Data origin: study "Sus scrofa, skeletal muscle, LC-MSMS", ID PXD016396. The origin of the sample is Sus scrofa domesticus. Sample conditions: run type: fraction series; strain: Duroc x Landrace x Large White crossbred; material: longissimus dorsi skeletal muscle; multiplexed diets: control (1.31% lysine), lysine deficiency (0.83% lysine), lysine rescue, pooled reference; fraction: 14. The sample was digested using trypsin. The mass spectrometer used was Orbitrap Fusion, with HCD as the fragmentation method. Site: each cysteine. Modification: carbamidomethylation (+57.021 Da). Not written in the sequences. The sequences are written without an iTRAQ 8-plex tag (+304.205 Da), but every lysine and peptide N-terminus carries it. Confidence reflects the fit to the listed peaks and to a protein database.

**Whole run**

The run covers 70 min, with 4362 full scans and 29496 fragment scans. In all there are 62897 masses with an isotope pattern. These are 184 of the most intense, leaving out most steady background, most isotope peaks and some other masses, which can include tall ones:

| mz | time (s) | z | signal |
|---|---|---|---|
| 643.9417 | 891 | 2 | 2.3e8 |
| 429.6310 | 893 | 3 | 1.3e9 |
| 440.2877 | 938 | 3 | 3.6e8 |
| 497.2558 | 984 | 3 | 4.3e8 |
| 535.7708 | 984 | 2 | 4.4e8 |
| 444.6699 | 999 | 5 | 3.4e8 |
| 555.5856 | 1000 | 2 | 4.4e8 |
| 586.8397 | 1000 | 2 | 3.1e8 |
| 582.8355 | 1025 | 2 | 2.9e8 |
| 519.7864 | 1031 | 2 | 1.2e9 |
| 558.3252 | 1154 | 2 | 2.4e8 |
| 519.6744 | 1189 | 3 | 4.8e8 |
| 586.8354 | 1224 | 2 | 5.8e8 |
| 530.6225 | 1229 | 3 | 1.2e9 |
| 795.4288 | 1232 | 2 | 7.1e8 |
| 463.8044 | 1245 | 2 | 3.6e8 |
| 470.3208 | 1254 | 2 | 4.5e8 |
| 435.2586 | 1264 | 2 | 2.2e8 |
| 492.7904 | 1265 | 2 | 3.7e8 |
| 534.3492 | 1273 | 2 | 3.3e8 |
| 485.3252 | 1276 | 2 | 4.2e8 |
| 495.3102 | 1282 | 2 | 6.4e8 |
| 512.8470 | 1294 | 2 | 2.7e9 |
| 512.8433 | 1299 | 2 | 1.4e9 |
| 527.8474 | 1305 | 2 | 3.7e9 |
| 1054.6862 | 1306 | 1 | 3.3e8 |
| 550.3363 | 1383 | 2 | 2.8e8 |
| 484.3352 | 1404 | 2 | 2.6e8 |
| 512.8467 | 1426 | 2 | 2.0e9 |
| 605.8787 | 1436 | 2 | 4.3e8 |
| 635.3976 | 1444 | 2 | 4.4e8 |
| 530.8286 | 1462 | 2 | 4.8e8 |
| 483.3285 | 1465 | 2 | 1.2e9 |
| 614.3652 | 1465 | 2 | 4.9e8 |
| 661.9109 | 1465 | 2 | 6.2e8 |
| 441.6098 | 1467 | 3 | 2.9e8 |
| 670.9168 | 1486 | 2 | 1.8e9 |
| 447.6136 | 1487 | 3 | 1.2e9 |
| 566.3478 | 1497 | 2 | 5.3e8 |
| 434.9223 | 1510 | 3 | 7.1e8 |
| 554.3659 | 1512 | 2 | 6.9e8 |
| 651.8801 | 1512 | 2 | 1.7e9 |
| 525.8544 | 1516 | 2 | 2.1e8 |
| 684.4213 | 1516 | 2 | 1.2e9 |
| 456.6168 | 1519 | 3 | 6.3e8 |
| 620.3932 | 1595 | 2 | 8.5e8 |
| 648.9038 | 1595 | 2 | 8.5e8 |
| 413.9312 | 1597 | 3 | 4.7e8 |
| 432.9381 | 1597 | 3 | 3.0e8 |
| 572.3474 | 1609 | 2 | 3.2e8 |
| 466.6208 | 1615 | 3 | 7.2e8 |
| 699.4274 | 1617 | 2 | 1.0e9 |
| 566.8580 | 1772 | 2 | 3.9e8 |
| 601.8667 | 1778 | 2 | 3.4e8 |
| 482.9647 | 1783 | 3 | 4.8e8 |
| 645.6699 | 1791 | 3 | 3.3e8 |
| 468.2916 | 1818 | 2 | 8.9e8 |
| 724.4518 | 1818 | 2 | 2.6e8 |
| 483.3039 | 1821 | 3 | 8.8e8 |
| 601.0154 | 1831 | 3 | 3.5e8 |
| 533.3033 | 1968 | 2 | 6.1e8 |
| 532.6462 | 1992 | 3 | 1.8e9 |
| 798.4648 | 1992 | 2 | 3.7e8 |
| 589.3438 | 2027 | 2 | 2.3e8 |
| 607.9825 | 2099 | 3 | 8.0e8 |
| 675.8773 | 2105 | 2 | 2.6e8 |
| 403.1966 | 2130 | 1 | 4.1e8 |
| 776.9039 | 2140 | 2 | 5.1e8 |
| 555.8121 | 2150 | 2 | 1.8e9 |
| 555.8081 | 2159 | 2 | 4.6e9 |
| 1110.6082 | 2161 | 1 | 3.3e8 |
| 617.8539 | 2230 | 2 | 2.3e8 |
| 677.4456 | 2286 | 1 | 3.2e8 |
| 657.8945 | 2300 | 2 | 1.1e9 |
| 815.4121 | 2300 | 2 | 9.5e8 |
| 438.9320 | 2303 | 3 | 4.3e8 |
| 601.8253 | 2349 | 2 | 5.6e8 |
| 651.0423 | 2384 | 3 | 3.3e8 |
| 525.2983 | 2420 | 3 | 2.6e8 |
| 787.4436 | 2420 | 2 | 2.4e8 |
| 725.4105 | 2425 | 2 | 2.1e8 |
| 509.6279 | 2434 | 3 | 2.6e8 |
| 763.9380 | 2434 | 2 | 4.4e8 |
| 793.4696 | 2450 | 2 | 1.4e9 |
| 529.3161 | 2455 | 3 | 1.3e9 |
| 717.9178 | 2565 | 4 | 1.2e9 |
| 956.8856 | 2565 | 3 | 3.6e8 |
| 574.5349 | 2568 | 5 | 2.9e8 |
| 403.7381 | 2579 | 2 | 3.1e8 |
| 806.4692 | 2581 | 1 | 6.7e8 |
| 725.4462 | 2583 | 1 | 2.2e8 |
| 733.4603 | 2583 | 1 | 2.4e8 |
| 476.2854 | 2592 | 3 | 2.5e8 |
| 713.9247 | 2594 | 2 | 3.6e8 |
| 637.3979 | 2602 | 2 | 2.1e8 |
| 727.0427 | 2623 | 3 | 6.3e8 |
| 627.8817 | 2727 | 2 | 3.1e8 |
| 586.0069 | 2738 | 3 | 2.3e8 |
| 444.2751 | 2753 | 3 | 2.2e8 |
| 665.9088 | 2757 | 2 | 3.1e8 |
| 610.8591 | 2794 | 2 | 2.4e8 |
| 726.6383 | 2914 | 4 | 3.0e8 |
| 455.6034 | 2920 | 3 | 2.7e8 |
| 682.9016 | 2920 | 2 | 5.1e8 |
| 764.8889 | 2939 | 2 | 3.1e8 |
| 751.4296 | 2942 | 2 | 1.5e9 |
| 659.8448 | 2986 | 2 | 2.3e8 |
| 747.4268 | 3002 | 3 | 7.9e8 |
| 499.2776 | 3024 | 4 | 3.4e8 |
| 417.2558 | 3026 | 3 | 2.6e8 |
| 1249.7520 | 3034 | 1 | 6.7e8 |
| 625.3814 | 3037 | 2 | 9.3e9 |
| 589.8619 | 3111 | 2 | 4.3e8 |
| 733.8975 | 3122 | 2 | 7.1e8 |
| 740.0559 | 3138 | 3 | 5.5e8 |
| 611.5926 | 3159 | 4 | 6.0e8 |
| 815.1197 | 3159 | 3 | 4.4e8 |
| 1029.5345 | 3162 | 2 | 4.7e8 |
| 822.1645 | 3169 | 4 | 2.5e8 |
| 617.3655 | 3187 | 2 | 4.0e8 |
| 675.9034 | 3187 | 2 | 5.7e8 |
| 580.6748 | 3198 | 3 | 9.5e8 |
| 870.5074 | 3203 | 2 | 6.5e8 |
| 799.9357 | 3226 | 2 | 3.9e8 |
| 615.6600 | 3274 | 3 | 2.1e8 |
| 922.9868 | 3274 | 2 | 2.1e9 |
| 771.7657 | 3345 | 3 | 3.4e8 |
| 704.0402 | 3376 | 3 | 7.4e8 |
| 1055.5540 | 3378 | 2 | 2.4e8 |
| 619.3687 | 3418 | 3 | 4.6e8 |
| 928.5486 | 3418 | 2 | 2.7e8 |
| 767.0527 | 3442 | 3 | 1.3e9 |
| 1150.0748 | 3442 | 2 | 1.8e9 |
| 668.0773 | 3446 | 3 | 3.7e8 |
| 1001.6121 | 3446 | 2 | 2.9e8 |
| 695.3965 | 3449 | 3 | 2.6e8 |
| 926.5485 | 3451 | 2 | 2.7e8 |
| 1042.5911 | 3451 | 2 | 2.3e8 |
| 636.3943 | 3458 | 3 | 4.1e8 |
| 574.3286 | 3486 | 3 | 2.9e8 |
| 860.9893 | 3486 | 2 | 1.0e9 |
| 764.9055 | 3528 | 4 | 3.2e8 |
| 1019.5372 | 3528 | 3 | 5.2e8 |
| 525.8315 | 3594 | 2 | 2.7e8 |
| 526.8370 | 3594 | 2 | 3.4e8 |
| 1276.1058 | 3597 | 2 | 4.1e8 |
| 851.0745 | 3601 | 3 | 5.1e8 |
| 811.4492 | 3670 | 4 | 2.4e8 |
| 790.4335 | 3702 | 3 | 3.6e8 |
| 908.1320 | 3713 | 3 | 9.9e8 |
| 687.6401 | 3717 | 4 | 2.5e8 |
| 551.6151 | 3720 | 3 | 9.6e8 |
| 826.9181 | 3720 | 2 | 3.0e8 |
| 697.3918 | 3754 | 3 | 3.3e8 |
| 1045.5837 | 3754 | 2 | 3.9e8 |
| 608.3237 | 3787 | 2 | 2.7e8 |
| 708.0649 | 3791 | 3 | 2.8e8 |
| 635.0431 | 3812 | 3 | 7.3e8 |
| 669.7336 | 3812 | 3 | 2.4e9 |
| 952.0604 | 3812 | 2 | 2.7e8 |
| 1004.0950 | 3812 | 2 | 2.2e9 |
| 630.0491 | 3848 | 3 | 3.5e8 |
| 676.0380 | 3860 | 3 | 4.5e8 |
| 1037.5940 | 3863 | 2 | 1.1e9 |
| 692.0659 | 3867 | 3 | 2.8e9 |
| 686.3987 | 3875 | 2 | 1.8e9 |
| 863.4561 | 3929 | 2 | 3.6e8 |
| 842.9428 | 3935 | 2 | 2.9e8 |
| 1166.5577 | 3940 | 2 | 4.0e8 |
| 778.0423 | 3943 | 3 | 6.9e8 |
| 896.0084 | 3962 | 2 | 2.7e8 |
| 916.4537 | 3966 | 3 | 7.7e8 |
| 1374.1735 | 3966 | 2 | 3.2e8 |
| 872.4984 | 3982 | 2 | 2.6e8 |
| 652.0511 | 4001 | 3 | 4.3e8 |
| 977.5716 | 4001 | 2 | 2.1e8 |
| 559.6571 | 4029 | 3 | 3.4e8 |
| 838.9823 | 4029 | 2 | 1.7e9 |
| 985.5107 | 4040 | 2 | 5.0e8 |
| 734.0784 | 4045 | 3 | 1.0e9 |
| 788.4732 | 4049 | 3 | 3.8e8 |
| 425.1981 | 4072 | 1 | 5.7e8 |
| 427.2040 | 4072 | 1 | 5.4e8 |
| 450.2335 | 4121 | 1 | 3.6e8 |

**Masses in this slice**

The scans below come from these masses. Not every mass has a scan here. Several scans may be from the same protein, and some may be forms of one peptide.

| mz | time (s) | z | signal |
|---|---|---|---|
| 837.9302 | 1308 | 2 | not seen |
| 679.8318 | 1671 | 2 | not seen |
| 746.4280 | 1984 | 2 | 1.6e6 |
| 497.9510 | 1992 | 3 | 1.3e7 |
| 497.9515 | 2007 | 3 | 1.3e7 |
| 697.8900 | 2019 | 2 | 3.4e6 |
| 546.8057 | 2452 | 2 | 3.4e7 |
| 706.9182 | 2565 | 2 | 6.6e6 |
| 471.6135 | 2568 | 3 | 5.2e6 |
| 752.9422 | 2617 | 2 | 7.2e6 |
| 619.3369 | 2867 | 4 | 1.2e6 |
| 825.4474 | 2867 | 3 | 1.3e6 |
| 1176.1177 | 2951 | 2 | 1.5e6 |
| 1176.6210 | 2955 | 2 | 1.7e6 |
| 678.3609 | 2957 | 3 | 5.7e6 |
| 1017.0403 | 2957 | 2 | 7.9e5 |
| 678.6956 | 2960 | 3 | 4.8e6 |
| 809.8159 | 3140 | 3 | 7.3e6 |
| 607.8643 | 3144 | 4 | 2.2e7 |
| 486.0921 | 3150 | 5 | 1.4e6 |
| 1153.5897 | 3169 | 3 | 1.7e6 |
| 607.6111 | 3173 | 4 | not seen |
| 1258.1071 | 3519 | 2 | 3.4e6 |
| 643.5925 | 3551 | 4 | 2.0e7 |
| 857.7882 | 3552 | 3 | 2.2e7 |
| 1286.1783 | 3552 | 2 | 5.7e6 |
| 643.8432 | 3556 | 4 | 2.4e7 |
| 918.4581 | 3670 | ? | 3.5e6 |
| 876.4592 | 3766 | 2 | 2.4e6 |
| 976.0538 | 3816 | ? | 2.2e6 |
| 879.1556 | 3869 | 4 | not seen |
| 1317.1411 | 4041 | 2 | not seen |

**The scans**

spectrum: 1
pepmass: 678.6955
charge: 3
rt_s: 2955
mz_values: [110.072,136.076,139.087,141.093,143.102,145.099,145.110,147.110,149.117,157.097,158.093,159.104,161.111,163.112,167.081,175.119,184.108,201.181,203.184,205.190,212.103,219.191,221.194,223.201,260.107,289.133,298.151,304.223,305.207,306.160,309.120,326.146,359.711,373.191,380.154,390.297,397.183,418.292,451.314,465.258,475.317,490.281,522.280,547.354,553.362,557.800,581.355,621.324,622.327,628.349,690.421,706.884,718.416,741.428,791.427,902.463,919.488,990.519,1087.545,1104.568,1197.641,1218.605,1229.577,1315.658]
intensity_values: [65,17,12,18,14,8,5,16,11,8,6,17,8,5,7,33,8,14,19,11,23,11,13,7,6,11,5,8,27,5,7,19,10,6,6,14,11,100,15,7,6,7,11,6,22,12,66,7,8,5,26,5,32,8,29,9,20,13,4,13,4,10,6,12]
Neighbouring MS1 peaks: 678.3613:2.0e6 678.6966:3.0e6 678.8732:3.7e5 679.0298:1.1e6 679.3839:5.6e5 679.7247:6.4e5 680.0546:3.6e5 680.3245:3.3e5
Leading candidate: LYHPNNAQLGMAIMR at M+1
Probability: 99%
Peak labels:
* 175.119 = y1
* 306.160 = y2
* 490.281 = y4
* 621.324 = y5
* 791.427 = y7
* 919.488 = y8
* 990.519 = y9
* 1104.568 = y10
* 1218.605 = y11
* 1315.658 = y12
* 418.292 = b1
* 581.355 = b2
* 718.416 = b3
* 359.711 = b3++
* 465.258 = b5++
* 522.280 = b6++
* 557.800 = b7++
* 706.884 = b10++
* 158.093 = y1-NH3
* 289.133 = y2-NH3
* 902.463 = y8-NH3
* 1087.545 = y10-NH3
* 390.297 = a1
* 553.362 = a2
* 690.421 = a3
* 184.108 = int PN-CO
* 212.103 = int PN
* 260.107 = int GMA
* 326.146 = int PNN
* 373.191 = int LGMA
* 397.183 = int PNNA
* 110.072 = imm(H)
* 136.076 = imm(Y)
* 622.327 = y5 13C

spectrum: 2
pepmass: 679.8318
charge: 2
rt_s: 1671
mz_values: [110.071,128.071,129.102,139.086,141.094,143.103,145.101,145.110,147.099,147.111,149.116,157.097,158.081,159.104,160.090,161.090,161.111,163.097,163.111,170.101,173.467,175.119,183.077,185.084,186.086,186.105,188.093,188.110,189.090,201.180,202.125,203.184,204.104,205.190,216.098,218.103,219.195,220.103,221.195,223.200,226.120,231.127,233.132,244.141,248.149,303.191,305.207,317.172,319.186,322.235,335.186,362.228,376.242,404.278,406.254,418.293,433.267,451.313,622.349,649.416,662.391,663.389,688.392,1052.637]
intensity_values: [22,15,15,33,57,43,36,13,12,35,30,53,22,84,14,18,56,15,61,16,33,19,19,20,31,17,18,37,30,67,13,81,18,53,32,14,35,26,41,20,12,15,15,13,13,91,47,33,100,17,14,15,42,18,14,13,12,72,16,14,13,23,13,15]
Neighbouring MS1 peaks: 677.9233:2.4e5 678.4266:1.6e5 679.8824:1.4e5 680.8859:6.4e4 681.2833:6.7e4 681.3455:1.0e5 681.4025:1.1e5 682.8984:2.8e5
Leading candidate: no reliable match

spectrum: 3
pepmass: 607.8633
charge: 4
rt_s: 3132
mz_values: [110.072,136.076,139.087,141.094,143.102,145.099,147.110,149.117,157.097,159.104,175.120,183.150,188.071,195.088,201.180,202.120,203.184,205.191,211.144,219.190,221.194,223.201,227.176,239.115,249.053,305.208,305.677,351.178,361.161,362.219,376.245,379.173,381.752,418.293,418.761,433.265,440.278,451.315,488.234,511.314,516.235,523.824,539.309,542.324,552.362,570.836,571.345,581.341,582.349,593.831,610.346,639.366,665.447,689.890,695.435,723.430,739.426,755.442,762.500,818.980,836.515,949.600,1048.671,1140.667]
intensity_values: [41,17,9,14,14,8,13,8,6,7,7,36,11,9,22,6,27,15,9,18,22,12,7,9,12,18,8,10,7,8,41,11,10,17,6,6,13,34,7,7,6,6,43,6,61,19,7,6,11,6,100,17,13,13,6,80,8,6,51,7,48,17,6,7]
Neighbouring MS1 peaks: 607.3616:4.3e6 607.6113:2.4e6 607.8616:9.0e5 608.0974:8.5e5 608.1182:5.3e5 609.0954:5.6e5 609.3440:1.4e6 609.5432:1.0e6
Leading candidate: AYAILLVTHGPSHPITK at M+2
Probability: 99%
Peak labels:
* 451.315 = y1
* 552.362 = y2
* 665.447 = y3
* 762.500 = y4
* 381.752 = y4++
* 542.324 = y7++
* 1140.667 = y8
* 570.836 = y8++
* 639.366 = y9++
* 689.890 = y10++
* 739.426 = y11++
* 376.245 = b1
* 539.309 = b2
* 610.346 = b3
* 723.430 = b4
* 836.515 = b5
* 949.600 = b6
* 1048.671 = b7
* 755.442 = b12-H2O++
* 511.314 = a2
* 582.349 = a3
* 695.435 = a4
* 183.150 = int PI-CO
* 195.088 = int HG
* 211.144 = int PI
* 227.176 = int IL
* 379.173 = int HGPS
* 110.072 = imm(H)
* 136.076 = imm(Y)

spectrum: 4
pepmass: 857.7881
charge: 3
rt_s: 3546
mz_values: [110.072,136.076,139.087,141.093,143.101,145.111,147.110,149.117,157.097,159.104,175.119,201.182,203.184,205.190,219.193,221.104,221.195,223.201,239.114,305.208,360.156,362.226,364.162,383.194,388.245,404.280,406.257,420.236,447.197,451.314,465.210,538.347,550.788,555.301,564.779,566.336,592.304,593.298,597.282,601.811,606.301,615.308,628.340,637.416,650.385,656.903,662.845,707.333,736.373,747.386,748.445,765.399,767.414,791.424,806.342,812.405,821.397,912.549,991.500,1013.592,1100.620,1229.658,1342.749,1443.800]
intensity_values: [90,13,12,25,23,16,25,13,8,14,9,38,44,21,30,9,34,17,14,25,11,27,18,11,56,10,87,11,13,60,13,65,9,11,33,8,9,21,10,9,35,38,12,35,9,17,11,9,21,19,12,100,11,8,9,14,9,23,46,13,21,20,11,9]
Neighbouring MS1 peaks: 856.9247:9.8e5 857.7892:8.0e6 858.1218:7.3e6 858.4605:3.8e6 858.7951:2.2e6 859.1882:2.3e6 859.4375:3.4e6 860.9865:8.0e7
Leading candidate: TPFDPEHTIESTFQVSK
Probability: 99%
Peak labels:
* 451.314 = y1
* 538.347 = y2
* 637.416 = y3
* 912.549 = y5
* 1013.592 = y6
* 1100.620 = y7
* 1229.658 = y8
* 1342.749 = y9
* 1443.800 = y10
* 406.257 = b1
* 650.385 = b3
* 765.399 = b4
* 991.500 = b6
* 564.779 = b7++
* 615.308 = b8++
* 736.373 = b10++
* 748.445 = y4-NH3
* 747.386 = b4-H2O
* 606.301 = b8-H2O++
* 662.845 = b9-H2O++
* 821.397 = b12-H2O++
* 221.104 = int HT-H2O
* 239.114 = int HT
* 360.156 = int PFD
* 364.162 = int PEH
* 465.210 = int PEHT
* 707.333 = int PEHTIE
* 110.072 = imm(H)

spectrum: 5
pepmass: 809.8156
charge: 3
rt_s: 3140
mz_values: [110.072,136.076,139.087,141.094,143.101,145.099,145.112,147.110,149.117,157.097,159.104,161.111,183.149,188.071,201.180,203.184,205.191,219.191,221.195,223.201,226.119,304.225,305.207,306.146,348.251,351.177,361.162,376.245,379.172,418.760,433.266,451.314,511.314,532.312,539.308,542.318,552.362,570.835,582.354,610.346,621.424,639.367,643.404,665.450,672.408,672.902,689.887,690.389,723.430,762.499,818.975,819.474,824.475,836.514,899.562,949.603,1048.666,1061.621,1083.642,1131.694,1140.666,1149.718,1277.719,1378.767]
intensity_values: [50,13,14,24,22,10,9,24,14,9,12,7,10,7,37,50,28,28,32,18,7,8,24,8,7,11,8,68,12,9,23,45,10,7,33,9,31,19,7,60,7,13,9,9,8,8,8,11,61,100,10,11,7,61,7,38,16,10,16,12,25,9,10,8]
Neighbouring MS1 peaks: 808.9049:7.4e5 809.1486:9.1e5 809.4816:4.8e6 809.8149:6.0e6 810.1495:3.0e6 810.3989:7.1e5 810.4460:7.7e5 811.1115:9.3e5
Leading candidate: AYAILLVTHGPSHPITK at M+1
Probability: 99%
Peak labels:
* 451.314 = y1
* 552.362 = y2
* 665.450 = y3
* 762.499 = y4
* 899.562 = y5
* 1083.642 = y7
* 542.318 = y7++
* 1140.666 = y8
* 570.835 = y8++
* 1277.719 = y9
* 639.367 = y9++
* 1378.767 = y10
* 689.887 = y10++
* 376.245 = b1
* 539.308 = b2
* 610.346 = b3
* 723.430 = b4
* 836.514 = b5
* 949.603 = b6
* 1048.666 = b7
* 1149.718 = b8
* 672.408 = b10++
* 1131.694 = b8-H2O
* 348.251 = a1
* 511.314 = a2
* 582.354 = a3
* 379.172 = int HGPS
* 110.072 = imm(H)
* 136.076 = imm(Y)
* 690.389 = y10++ 13C

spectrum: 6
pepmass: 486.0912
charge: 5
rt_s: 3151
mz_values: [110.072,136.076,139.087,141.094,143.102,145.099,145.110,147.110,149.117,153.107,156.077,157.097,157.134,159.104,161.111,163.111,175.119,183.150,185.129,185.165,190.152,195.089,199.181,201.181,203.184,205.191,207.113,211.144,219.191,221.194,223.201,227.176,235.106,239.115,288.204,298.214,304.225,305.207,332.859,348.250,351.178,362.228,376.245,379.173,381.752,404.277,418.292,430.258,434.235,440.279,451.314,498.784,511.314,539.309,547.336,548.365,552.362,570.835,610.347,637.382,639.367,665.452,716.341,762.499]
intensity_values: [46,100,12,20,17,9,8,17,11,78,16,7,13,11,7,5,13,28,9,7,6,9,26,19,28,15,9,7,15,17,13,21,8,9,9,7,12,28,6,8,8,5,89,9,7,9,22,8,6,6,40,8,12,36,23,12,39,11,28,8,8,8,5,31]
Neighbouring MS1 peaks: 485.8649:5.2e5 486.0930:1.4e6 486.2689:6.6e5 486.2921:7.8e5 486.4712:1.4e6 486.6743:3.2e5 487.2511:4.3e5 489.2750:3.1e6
Leading candidate: AYAILLVTHGPSHPITK
Probability: 99%
Peak labels:
* 451.314 = y1
* 552.362 = y2
* 665.452 = y3
* 762.499 = y4
* 381.752 = y4++
* 570.835 = y8++
* 639.367 = y9++
* 376.245 = b1
* 539.309 = b2
* 610.347 = b3
* 348.250 = a1
* 511.314 = a2
* 157.134 = int AI-CO
* 183.150 = int PI-CO
* 185.129 = int AI
* 199.181 = int IL-CO
* 207.113 = int YA-CO
* 211.144 = int PI
* 227.176 = int IL
* 235.106 = int YA
* 239.115 = int TH
* 379.173 = int HGPS
* 110.072 = imm(H)
* 136.076 = imm(Y)

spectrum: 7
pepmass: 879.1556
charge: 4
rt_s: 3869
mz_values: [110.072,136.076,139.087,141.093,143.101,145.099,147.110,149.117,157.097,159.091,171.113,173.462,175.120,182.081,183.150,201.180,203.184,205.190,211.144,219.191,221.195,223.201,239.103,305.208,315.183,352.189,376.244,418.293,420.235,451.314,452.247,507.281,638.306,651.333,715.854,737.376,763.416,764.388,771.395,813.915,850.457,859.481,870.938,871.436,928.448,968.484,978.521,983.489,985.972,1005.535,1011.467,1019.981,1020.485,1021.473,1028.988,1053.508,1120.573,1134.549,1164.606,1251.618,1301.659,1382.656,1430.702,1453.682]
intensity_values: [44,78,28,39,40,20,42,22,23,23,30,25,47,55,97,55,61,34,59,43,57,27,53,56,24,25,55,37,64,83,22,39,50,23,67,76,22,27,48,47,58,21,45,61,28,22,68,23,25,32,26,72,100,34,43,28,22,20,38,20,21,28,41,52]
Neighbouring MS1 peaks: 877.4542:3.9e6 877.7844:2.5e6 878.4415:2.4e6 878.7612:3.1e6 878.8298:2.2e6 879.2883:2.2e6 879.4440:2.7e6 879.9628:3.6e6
Leading candidate: unidentified

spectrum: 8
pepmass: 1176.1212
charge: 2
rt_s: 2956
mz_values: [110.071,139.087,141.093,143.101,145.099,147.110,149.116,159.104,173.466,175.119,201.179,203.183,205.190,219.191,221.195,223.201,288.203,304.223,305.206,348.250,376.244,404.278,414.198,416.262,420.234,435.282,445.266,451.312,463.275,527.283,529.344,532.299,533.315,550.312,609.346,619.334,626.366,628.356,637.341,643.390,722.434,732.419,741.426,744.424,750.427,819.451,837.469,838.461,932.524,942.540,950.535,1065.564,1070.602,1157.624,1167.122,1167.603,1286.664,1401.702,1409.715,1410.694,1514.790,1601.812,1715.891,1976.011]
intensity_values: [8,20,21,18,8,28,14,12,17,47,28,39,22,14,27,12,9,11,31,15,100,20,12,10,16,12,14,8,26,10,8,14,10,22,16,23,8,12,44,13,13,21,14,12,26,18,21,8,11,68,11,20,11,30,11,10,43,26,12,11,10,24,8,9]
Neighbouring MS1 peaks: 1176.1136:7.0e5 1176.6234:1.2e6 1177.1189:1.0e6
Leading candidate: ASSSISIDESQPTTNIQIR
Probability: 99%
Peak labels:
* 175.119 = y1
* 288.203 = y2
* 416.262 = y3
* 529.344 = y4
* 643.390 = y5
* 744.424 = y6
* 942.540 = y8
* 1070.602 = y9
* 1157.624 = y10
* 1286.664 = y11
* 1401.702 = y12
* 1514.790 = y13
* 1601.812 = y14
* 1976.011 = y18
* 376.244 = b1
* 463.275 = b2
* 550.312 = b3
* 637.341 = b4
* 750.427 = b5
* 837.469 = b6
* 950.535 = b7
* 1065.564 = b8
* 1409.715 = b11
* 626.366 = y5-NH3
* 527.283 = y9-NH3++
* 445.266 = b2-H2O
* 532.299 = b3-H2O
* 619.334 = b4-H2O
* 732.419 = b5-H2O
* 819.451 = b6-H2O
* 932.524 = b7-H2O
* 348.250 = a1
* 435.282 = a2
* 609.346 = a4
* 722.434 = a5
* 1167.122 = parent-H2O++
* 1167.603 = parent-NH3++
* 414.198 = int SQPT

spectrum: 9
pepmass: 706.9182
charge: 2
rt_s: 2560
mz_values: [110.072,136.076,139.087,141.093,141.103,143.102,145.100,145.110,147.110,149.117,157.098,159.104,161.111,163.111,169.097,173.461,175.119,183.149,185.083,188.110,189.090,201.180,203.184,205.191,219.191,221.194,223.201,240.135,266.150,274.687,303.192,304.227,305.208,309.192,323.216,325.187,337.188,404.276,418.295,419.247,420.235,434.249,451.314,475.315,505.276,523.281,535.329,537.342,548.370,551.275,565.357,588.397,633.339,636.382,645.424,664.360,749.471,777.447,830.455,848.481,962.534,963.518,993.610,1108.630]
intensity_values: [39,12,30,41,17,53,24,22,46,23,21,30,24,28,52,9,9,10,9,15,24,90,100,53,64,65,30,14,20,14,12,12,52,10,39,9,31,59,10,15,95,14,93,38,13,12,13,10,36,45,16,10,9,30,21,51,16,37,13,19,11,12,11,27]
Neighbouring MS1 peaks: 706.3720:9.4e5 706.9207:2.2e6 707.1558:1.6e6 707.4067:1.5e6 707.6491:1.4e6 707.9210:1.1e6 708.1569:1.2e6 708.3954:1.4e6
Leading candidate: DMLLANK
Probability: 99%
Peak labels:
* 451.314 = y1
* 565.357 = y2
* 636.382 = y3
* 749.471 = y4
* 993.610 = y6
* 420.235 = b1
* 551.275 = b2
* 664.360 = b3
* 777.447 = b4
* 848.481 = b5
* 962.534 = b6
* 830.455 = b5-H2O
* 523.281 = a2

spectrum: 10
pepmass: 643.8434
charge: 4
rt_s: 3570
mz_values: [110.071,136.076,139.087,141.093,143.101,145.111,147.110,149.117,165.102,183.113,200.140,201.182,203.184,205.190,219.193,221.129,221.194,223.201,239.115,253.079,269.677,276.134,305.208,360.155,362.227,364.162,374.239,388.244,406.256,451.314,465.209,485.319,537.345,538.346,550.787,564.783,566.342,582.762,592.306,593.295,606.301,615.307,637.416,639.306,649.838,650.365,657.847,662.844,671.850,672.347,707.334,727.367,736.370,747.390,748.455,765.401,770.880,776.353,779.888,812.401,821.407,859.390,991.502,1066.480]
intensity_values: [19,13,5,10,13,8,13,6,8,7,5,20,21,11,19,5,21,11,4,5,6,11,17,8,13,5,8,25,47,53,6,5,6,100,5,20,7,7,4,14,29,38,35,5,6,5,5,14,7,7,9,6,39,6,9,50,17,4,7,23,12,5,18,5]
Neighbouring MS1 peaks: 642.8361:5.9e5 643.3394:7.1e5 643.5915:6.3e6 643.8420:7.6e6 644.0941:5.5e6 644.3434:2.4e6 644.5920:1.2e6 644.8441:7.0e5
Leading candidate: TPFDPEHTIESTFQVSK at M+1
Probability: 99%
Peak labels:
* 451.314 = y1
* 538.346 = y2
* 269.677 = y2++
* 637.416 = y3
* 406.256 = b1
* 765.401 = b4
* 991.502 = b6
* 564.783 = b7++
* 615.307 = b8++
* 671.850 = b9++
* 736.370 = b10++
* 779.888 = b11++
* 748.455 = y4-NH3
* 374.239 = y4-H2O++
* 747.390 = b4-H2O
* 606.301 = b8-H2O++
* 662.844 = b9-H2O++
* 727.367 = b10-H2O++
* 770.880 = b11-H2O++
* 821.407 = b12-H2O++
* 239.115 = int HT
* 276.134 = int FQ
* 360.155 = int PFD
* 364.162 = int PEH
* 465.209 = int PEHT
* 707.334 = int PEHTIE
* 110.071 = imm(H)
* 672.347 = b9++ 13C

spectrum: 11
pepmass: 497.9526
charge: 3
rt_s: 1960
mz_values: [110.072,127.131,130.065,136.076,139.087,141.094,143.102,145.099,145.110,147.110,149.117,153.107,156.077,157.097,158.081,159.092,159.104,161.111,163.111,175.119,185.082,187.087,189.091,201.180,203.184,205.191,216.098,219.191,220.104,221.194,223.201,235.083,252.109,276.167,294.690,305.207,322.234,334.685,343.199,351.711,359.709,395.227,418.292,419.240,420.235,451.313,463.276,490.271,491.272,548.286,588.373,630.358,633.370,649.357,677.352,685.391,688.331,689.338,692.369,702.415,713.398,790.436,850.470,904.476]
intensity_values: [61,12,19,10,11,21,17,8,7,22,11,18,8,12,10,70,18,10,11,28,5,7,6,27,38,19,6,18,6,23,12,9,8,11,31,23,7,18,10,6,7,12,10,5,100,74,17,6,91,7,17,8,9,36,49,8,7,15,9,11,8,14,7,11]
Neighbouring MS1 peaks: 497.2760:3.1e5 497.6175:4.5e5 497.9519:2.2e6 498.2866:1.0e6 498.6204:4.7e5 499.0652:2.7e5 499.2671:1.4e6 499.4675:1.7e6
Leading candidate: DAWLNHK
Probability: 99%
Peak labels:
* 451.313 = y1
* 588.373 = y2
* 294.690 = y2++
* 702.415 = y3
* 351.711 = y3++
* 420.235 = b1
* 491.272 = b2
* 677.352 = b3
* 790.436 = b4
* 904.476 = b5
* 685.391 = y3-NH3
* 343.199 = y3-NH3++
* 463.276 = a2
* 649.357 = a3
* 252.109 = int NH
* 110.072 = imm(H)
* 159.092 = imm(W)

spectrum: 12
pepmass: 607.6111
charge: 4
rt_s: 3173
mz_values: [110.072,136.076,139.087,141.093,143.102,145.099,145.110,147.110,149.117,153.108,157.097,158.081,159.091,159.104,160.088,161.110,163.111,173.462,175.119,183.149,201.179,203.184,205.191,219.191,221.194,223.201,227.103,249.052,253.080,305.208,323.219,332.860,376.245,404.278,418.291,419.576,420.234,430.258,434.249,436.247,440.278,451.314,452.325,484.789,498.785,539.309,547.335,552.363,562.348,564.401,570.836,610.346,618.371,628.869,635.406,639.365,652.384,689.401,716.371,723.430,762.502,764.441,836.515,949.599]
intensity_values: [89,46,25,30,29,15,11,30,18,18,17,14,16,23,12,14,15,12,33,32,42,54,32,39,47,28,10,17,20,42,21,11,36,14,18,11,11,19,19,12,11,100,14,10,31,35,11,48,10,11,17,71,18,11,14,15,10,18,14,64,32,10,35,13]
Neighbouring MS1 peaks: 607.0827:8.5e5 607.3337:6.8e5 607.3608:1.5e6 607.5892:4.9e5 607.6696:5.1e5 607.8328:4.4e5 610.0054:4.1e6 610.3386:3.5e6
Leading candidate: AYAILLVTHGPSHPITK at M+1
Probability: 99%
Peak labels:
* 451.314 = y1
* 552.363 = y2
* 762.502 = y4
* 570.836 = y8++
* 639.365 = y9++
* 376.245 = b1
* 539.309 = b2
* 610.346 = b3
* 723.430 = b4
* 836.515 = b5
* 949.599 = b6
* 764.441 = b12++
* 484.789 = y6-H2O++
* 110.072 = imm(H)
* 136.076 = imm(Y)

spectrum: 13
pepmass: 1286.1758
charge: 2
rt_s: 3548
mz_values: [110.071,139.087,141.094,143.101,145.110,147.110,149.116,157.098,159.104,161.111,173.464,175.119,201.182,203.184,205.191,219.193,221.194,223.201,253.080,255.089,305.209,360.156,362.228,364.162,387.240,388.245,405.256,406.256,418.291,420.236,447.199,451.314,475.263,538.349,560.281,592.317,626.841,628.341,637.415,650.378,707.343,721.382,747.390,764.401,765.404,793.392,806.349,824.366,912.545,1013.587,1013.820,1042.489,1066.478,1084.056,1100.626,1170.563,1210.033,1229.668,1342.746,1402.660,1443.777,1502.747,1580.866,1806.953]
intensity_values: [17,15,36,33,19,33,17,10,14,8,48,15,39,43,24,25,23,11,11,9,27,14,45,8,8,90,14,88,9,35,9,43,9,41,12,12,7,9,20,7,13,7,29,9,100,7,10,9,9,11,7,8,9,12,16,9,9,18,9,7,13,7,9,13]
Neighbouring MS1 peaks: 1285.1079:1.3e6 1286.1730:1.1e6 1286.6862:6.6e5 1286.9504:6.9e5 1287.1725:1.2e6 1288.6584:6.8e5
Same neutral mass as scan 4, at another charge and at about the same time. Recurring here: that scan's y2, y3, y5, y6, y7, y8, y9 and y10.
Leading candidate: TPFDPEHTIESTFQVSK
Probability: 99%
Peak labels:
* 451.314 = y1
* 538.349 = y2
* 637.415 = y3
* 912.545 = y5
* 1013.587 = y6
* 1100.626 = y7
* 1229.668 = y8
* 1342.746 = y9
* 1443.777 = y10
* 1580.866 = y11
* 1806.953 = y13
* 406.256 = b1
* 650.378 = b3
* 765.404 = b4
* 747.390 = b4-H2O
* 360.156 = int PFD
* 364.162 = int PEH
* 110.071 = imm(H)
* 305.209 = cleaved tag

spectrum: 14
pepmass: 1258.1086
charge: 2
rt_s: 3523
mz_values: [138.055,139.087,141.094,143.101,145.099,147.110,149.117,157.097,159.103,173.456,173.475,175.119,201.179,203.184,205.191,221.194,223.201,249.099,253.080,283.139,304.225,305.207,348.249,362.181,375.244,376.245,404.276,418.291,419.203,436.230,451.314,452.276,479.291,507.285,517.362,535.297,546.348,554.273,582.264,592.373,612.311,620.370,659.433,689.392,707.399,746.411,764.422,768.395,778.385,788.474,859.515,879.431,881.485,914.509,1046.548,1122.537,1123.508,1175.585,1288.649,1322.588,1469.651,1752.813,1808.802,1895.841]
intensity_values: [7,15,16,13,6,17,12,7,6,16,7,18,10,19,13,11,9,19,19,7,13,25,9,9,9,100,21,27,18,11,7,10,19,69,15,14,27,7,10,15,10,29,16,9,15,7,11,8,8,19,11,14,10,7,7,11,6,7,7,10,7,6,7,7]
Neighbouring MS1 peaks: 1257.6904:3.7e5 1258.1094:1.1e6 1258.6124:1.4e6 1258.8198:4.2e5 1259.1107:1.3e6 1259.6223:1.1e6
Leading candidate: AMLSGPGQFAENETNEVNFR
Probability: 99%
Peak labels:
* 175.119 = y1
* 436.230 = y3
* 535.297 = y4
* 778.385 = y6
* 879.431 = y7
* 1322.588 = y11
* 1469.651 = y12
* 1808.802 = y16
* 1895.841 = y17
* 376.245 = b1
* 507.285 = b2
* 620.370 = b3
* 707.399 = b4
* 764.422 = b5
* 1046.548 = b8
* 419.203 = y3-NH3
* 689.392 = b4-H2O
* 746.411 = b5-H2O
* 348.249 = a1
* 479.291 = a2
* 592.373 = a3
* 283.139 = int PGQ

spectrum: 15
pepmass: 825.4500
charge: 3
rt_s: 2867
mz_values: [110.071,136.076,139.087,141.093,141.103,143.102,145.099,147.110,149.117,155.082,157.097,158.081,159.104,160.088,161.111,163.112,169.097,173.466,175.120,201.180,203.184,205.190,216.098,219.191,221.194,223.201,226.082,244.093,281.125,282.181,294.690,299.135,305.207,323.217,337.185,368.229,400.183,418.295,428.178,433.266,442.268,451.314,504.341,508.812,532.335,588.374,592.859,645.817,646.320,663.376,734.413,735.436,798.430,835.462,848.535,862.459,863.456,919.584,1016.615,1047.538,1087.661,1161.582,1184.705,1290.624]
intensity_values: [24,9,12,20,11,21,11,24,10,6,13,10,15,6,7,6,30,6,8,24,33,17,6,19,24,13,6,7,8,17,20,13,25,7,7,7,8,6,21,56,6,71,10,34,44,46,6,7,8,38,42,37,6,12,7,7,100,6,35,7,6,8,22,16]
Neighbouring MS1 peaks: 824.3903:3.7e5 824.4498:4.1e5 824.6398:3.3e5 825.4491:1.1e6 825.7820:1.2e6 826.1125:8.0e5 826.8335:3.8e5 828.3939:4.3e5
Leading candidate: QVMAEPSNEPAPALFHK
Probability: 99%
Peak labels:
* 451.314 = y1
* 588.374 = y2
* 294.690 = y2++
* 735.436 = y3
* 368.229 = y3++
* 848.535 = y4
* 1016.615 = y6
* 508.812 = y6++
* 1087.661 = y7
* 1184.705 = y8
* 592.859 = y8++
* 433.266 = b1
* 532.335 = b2
* 663.376 = b3
* 734.413 = b4
* 863.456 = b5
* 1047.538 = b7
* 1161.582 = b8
* 1290.624 = b9
* 862.459 = y13-NH3++
* 504.341 = a2
* 835.462 = a5
* 141.103 = int PA-CO
* 169.097 = int PA
* 216.098 = int NE-CO
* 226.082 = int NE-H2O
* 244.093 = int NE
* 281.125 = int PSN-H2O
* 282.181 = int PAL
* 299.135 = int PSN
* 337.185 = int PAPA
* 428.178 = int EPSN
* 110.071 = imm(H)

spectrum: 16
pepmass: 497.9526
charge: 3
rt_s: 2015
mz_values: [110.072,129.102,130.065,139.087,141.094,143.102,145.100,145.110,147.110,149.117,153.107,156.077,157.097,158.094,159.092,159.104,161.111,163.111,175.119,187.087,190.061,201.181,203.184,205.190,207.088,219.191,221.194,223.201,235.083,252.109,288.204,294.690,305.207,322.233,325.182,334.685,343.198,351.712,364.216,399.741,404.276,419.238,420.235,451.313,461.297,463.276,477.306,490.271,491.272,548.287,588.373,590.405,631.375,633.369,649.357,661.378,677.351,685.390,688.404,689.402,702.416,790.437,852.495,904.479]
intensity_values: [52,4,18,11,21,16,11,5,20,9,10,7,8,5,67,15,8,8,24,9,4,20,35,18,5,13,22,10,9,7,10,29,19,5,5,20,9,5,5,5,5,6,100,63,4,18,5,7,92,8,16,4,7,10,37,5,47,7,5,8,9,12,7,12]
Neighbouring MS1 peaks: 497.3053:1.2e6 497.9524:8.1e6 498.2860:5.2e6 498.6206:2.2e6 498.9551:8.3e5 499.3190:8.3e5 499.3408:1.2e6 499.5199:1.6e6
The same precursor as scan 11. The peaks in common include that scan's b3, b4, b5, y1, y2, y2++, y3 and y3++.
Leading candidate: DAWLNHK
Probability: 99%
Peak labels:
* 451.313 = y1
* 588.373 = y2
* 294.690 = y2++
* 702.416 = y3
* 351.712 = y3++
* 420.235 = b1
* 491.272 = b2
* 677.351 = b3
* 790.437 = b4
* 904.479 = b5
* 685.390 = y3-NH3
* 343.198 = y3-NH3++
* 399.741 = y4-NH3++
* 463.276 = a2
* 649.357 = a3
* 252.109 = int NH
* 110.072 = imm(H)
* 159.092 = imm(W)

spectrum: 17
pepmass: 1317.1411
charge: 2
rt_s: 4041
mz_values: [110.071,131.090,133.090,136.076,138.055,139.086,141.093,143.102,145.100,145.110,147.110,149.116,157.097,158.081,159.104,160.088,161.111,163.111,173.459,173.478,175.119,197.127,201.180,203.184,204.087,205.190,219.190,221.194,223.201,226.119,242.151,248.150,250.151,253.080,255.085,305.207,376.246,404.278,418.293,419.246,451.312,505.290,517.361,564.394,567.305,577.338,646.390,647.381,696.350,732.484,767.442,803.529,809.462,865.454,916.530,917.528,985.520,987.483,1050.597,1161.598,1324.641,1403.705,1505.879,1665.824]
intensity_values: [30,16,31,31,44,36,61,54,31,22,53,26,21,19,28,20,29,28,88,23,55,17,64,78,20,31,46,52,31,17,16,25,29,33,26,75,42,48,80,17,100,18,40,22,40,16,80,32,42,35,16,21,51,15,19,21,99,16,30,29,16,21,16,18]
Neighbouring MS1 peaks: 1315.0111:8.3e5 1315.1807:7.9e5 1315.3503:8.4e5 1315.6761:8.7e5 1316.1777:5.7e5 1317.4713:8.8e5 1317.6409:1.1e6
Leading candidate: unknown

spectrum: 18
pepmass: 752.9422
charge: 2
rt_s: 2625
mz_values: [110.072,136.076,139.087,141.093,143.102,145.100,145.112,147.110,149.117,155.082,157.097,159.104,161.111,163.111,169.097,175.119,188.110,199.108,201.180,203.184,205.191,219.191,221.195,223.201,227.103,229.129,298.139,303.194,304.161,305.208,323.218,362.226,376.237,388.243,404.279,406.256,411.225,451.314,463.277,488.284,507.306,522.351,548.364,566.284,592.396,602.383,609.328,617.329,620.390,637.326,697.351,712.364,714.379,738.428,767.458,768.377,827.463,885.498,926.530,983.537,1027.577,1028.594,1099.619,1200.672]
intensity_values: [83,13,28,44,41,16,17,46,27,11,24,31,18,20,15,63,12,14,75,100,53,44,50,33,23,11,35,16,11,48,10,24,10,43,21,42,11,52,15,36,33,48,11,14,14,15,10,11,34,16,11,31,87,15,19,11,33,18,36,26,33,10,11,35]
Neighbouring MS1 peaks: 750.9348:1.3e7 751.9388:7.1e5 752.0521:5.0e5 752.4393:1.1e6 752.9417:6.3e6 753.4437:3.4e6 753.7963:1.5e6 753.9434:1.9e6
Leading candidate: TTIFTDAK
Probability: 99%
Peak labels:
* 451.314 = y1
* 522.351 = y2
* 738.428 = y4
* 885.498 = y5
* 1099.619 = y7
* 406.256 = b1
* 507.306 = b2
* 620.390 = b3
* 767.458 = b4
* 983.537 = b6
* 602.383 = b3-H2O
* 592.396 = a3

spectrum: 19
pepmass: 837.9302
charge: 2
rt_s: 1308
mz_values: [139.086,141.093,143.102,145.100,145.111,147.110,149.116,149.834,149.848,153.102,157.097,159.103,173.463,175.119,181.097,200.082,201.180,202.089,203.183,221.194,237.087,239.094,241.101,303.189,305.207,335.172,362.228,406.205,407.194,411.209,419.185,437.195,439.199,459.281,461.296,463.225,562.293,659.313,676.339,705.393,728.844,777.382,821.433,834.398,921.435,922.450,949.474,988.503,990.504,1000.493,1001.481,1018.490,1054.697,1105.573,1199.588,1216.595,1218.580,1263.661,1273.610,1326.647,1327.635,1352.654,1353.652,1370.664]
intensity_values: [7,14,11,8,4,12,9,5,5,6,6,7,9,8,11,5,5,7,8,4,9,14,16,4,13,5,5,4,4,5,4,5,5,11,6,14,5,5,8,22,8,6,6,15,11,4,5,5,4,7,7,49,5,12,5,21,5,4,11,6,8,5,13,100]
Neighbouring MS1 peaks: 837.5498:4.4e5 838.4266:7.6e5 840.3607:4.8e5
Leading candidate: PGPTPSGTNVGSSGR
Probability: 99%
Peak labels:
* 175.119 = y1
* 406.205 = y4
* 463.225 = y5
* 562.293 = y6
* 676.339 = y7
* 777.382 = y8
* 834.398 = y9
* 921.435 = y10
* 1018.490 = y11
* 1216.595 = y13
* 1273.610 = y14
* 459.281 = b2
* 659.313 = y7-NH3

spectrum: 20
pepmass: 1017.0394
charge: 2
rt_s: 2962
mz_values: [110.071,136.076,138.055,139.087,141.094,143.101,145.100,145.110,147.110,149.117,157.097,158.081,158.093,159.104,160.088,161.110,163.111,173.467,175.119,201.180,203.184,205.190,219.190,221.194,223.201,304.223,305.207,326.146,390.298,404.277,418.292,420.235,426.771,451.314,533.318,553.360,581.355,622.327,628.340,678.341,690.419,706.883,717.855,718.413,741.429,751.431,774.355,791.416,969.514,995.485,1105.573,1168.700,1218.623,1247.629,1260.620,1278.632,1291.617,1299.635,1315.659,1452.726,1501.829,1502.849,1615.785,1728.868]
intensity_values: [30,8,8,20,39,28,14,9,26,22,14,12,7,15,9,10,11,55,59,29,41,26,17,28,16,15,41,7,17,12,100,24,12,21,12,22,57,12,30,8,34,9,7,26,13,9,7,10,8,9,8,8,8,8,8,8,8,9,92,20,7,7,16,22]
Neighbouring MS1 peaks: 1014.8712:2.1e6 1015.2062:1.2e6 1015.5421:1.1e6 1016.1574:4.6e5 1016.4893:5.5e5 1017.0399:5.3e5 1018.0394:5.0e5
Leading candidate: LYHPNNAQLGMAIMR
Probability: 99%
Peak labels:
* 175.119 = y1
* 678.341 = y6
* 791.416 = y7
* 1218.623 = y11
* 1315.659 = y12
* 1452.726 = y13
* 1615.785 = y14
* 418.292 = b1
* 581.355 = b2
* 718.413 = b3
* 706.883 = b10++
* 158.093 = y1-NH3
* 390.298 = a1
* 553.360 = a2
* 690.419 = a3
* 326.146 = int PNN
* 110.071 = imm(H)
* 136.076 = imm(Y)

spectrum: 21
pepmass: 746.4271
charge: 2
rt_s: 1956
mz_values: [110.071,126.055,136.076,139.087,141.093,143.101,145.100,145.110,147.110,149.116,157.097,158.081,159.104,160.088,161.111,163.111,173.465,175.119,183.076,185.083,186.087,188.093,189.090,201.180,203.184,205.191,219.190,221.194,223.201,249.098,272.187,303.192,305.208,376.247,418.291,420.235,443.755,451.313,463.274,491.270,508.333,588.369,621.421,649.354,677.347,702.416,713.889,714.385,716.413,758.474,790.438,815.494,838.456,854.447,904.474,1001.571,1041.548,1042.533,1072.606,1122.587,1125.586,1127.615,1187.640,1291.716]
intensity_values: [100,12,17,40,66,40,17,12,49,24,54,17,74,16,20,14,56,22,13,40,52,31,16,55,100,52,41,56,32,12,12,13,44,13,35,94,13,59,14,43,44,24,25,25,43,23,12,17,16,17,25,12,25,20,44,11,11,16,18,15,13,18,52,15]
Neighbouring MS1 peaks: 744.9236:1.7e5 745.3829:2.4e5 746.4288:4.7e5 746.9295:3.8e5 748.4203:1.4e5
Same neutral mass as scan 11, in a different charge state and at about the same time. The peaks in common include scan 11's b1, b2, b3, b4, b5, y1, y2 and y3.
Leading candidate: DAWLNHK
Probability: 99%
Peak labels:
* 451.313 = y1
* 588.369 = y2
* 702.416 = y3
* 815.494 = y4
* 1001.571 = y5
* 1072.606 = y6
* 420.235 = b1
* 491.270 = b2
* 677.347 = b3
* 790.438 = b4
* 904.474 = b5
* 463.274 = a2
* 649.354 = a3
* 110.071 = imm(H)
* 305.208 = cleaved tag

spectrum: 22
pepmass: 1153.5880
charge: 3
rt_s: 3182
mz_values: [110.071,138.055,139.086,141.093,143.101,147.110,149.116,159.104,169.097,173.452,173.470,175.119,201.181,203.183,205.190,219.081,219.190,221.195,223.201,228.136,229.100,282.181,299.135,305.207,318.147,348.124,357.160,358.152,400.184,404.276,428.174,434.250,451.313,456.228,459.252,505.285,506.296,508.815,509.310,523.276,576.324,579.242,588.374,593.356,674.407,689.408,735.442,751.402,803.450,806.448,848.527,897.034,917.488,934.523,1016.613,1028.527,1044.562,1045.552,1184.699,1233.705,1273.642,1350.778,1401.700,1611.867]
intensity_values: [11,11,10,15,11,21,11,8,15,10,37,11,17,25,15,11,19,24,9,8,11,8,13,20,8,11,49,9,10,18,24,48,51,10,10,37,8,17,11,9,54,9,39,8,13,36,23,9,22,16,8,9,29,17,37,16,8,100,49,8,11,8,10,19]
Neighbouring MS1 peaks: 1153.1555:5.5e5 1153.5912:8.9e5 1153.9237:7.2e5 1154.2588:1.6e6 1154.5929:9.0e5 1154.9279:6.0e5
Compared with scan 15, the neutral mass is about 984.41 Da heavier. Recurring here: scan 15's y1, y2, y3, y4, y6, y6++ and y8.
Leading candidate: EAALNNQPMQVM(ox)AEPSNEPAPALFHK
Probability: 98%
Peak labels:
* 451.313 = y1
* 588.374 = y2
* 735.442 = y3
* 848.527 = y4
* 1016.613 = y6
* 508.815 = y6++
* 1184.699 = y8
* 1611.867 = y12
* 806.448 = y12++
* 434.250 = b1
* 505.285 = b2
* 576.324 = b3
* 689.408 = b4
* 803.450 = b5
* 917.488 = b6
* 1045.552 = b7
* 1273.642 = b9
* 1401.700 = b10
* 1028.527 = b7-NH3
* 169.097 = int PA
* 229.100 = int PM
* 282.181 = int PAL
* 299.135 = int PSN
* 318.147 = int VM(ox)A
* 357.160 = int QPM
* 428.174 = int EPSN
* 456.228 = int PMQV
* 110.071 = imm(H)

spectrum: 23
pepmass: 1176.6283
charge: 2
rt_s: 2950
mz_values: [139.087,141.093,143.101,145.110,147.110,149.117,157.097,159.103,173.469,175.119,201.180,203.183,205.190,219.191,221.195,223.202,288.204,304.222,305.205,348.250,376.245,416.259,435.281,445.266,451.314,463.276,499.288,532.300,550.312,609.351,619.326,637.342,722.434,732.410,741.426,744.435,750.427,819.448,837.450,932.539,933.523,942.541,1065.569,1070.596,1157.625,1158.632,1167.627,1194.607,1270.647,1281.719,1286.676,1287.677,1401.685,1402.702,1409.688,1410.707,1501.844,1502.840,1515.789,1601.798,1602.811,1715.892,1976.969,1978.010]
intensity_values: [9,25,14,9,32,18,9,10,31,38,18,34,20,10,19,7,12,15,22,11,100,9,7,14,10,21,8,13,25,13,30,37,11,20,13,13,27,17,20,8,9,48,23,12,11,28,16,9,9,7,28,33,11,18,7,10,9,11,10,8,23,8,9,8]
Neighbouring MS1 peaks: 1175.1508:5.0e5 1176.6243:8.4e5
Leading candidate: ASSSISIDESQPTTNIQIR at M+1
Probability: 90%
Peak labels:
* 175.119 = y1
* 288.204 = y2
* 416.259 = y3
* 744.435 = y6
* 942.541 = y8
* 1070.596 = y9
* 1157.625 = y10
* 1286.676 = y11
* 1401.685 = y12
* 1601.798 = y14
* 376.245 = b1
* 463.276 = b2
* 550.312 = b3
* 637.342 = b4
* 750.427 = b5
* 837.450 = b6
* 1065.569 = b8
* 1194.607 = b9
* 1409.688 = b11
* 445.266 = b2-H2O
* 532.300 = b3-H2O
* 619.326 = b4-H2O
* 732.410 = b5-H2O
* 819.448 = b6-H2O
* 932.539 = b7-H2O
* 348.250 = a1
* 435.281 = a2
* 609.351 = a4
* 722.434 = a5
* 1167.627 = parent-NH3++
* 1158.632 = y10 13C
* 1287.677 = y11 13C
* 1602.811 = y14 13C

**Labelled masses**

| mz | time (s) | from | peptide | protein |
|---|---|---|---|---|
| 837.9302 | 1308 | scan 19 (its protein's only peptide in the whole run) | PGPTPSGTNVGSSGR | SEC61B (rests on one peptide) |
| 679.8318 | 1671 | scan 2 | not assigned | - |
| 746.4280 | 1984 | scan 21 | DAWLNHK | [histone H3]-lysine(4) N-trimethyltransferase (A0A8D0IWG3) |
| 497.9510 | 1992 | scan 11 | DAWLNHK | [histone H3]-lysine(4) N-trimethyltransferase (A0A8D0IWG3) |
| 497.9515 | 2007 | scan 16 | DAWLNHK | [histone H3]-lysine(4) N-trimethyltransferase (A0A8D0IWG3) |
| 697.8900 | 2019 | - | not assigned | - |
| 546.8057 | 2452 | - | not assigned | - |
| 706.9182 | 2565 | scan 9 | DMLLANK | RPLP0 |
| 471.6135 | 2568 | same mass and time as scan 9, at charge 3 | DMLLANK | RPLP0 |
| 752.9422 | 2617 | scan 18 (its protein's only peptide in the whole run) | TTIFTDAK | Elongin-B (A0A8D1AB17) (rests on one peptide) |
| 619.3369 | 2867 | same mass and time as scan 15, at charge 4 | QVMAEPSNEPAPALFHK | [histone H3]-lysine(4) N-trimethyltransferase (A0A8D0IWG3) |
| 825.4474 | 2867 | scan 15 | QVMAEPSNEPAPALFHK | [histone H3]-lysine(4) N-trimethyltransferase (A0A8D0IWG3) |
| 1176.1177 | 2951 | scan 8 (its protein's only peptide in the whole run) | ASSSISIDESQPTTNIQIR | NSFL1C (rests on one peptide) |
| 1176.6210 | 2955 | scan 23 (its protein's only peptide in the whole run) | ASSSISIDESQPTTNIQIR at M+1 | NSFL1C (rests on one peptide) |
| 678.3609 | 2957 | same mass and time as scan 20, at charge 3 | LYHPNNAQLGMAIMR | [histone H3]-lysine(4) N-trimethyltransferase (A0A8D0IWG3) |
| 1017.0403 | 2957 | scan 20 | LYHPNNAQLGMAIMR | [histone H3]-lysine(4) N-trimethyltransferase (A0A8D0IWG3) |
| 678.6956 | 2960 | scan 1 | LYHPNNAQLGMAIMR at M+1 | [histone H3]-lysine(4) N-trimethyltransferase (A0A8D0IWG3) |
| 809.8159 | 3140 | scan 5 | AYAILLVTHGPSHPITK at M+1 | [histone H3]-lysine(4) N-trimethyltransferase (A0A8D0IWG3) |
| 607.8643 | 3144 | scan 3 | AYAILLVTHGPSHPITK at M+2 | [histone H3]-lysine(4) N-trimethyltransferase (A0A8D0IWG3) |
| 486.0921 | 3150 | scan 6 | AYAILLVTHGPSHPITK | [histone H3]-lysine(4) N-trimethyltransferase (A0A8D0IWG3) |
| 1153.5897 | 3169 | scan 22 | EAALNNQPMQVM(ox)AEPSNEPAPALFHK | [histone H3]-lysine(4) N-trimethyltransferase (A0A8D0IWG3) |
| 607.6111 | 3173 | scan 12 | AYAILLVTHGPSHPITK at M+1 | [histone H3]-lysine(4) N-trimethyltransferase (A0A8D0IWG3) |
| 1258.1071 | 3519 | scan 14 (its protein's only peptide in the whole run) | AMLSGPGQFAENETNEVNFR | Elongin-C (A0A8D0TNC6) (rests on one peptide) |
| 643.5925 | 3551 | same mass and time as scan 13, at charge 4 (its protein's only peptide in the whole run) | TPFDPEHTIESTFQVSK | Serpin domain-containing protein (A0A4X1SG15) (rests on one peptide) |
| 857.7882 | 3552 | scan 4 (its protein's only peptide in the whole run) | TPFDPEHTIESTFQVSK | Serpin domain-containing protein (A0A4X1SG15) (rests on one peptide) |
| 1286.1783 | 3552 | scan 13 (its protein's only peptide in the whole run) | TPFDPEHTIESTFQVSK | Serpin domain-containing protein (A0A4X1SG15) (rests on one peptide) |
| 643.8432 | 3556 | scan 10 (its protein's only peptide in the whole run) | TPFDPEHTIESTFQVSK at M+1 | Serpin domain-containing protein (A0A4X1SG15) (rests on one peptide) |
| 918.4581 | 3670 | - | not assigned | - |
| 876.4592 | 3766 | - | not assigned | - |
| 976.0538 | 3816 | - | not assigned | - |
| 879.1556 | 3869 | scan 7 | not assigned | - |
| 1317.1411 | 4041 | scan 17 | not assigned | - |

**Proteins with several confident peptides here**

- Scans 1, 3, 5, 6, 11, 12, 15, 16, 20, 21 and 22: 5 peptides of [histone H3]-lysine(4) N-trimethyltransferase (A0A8D0IWG3). These scans cover residues 130-136, 433-447, 468-484 and 512-537 of its 539 residues.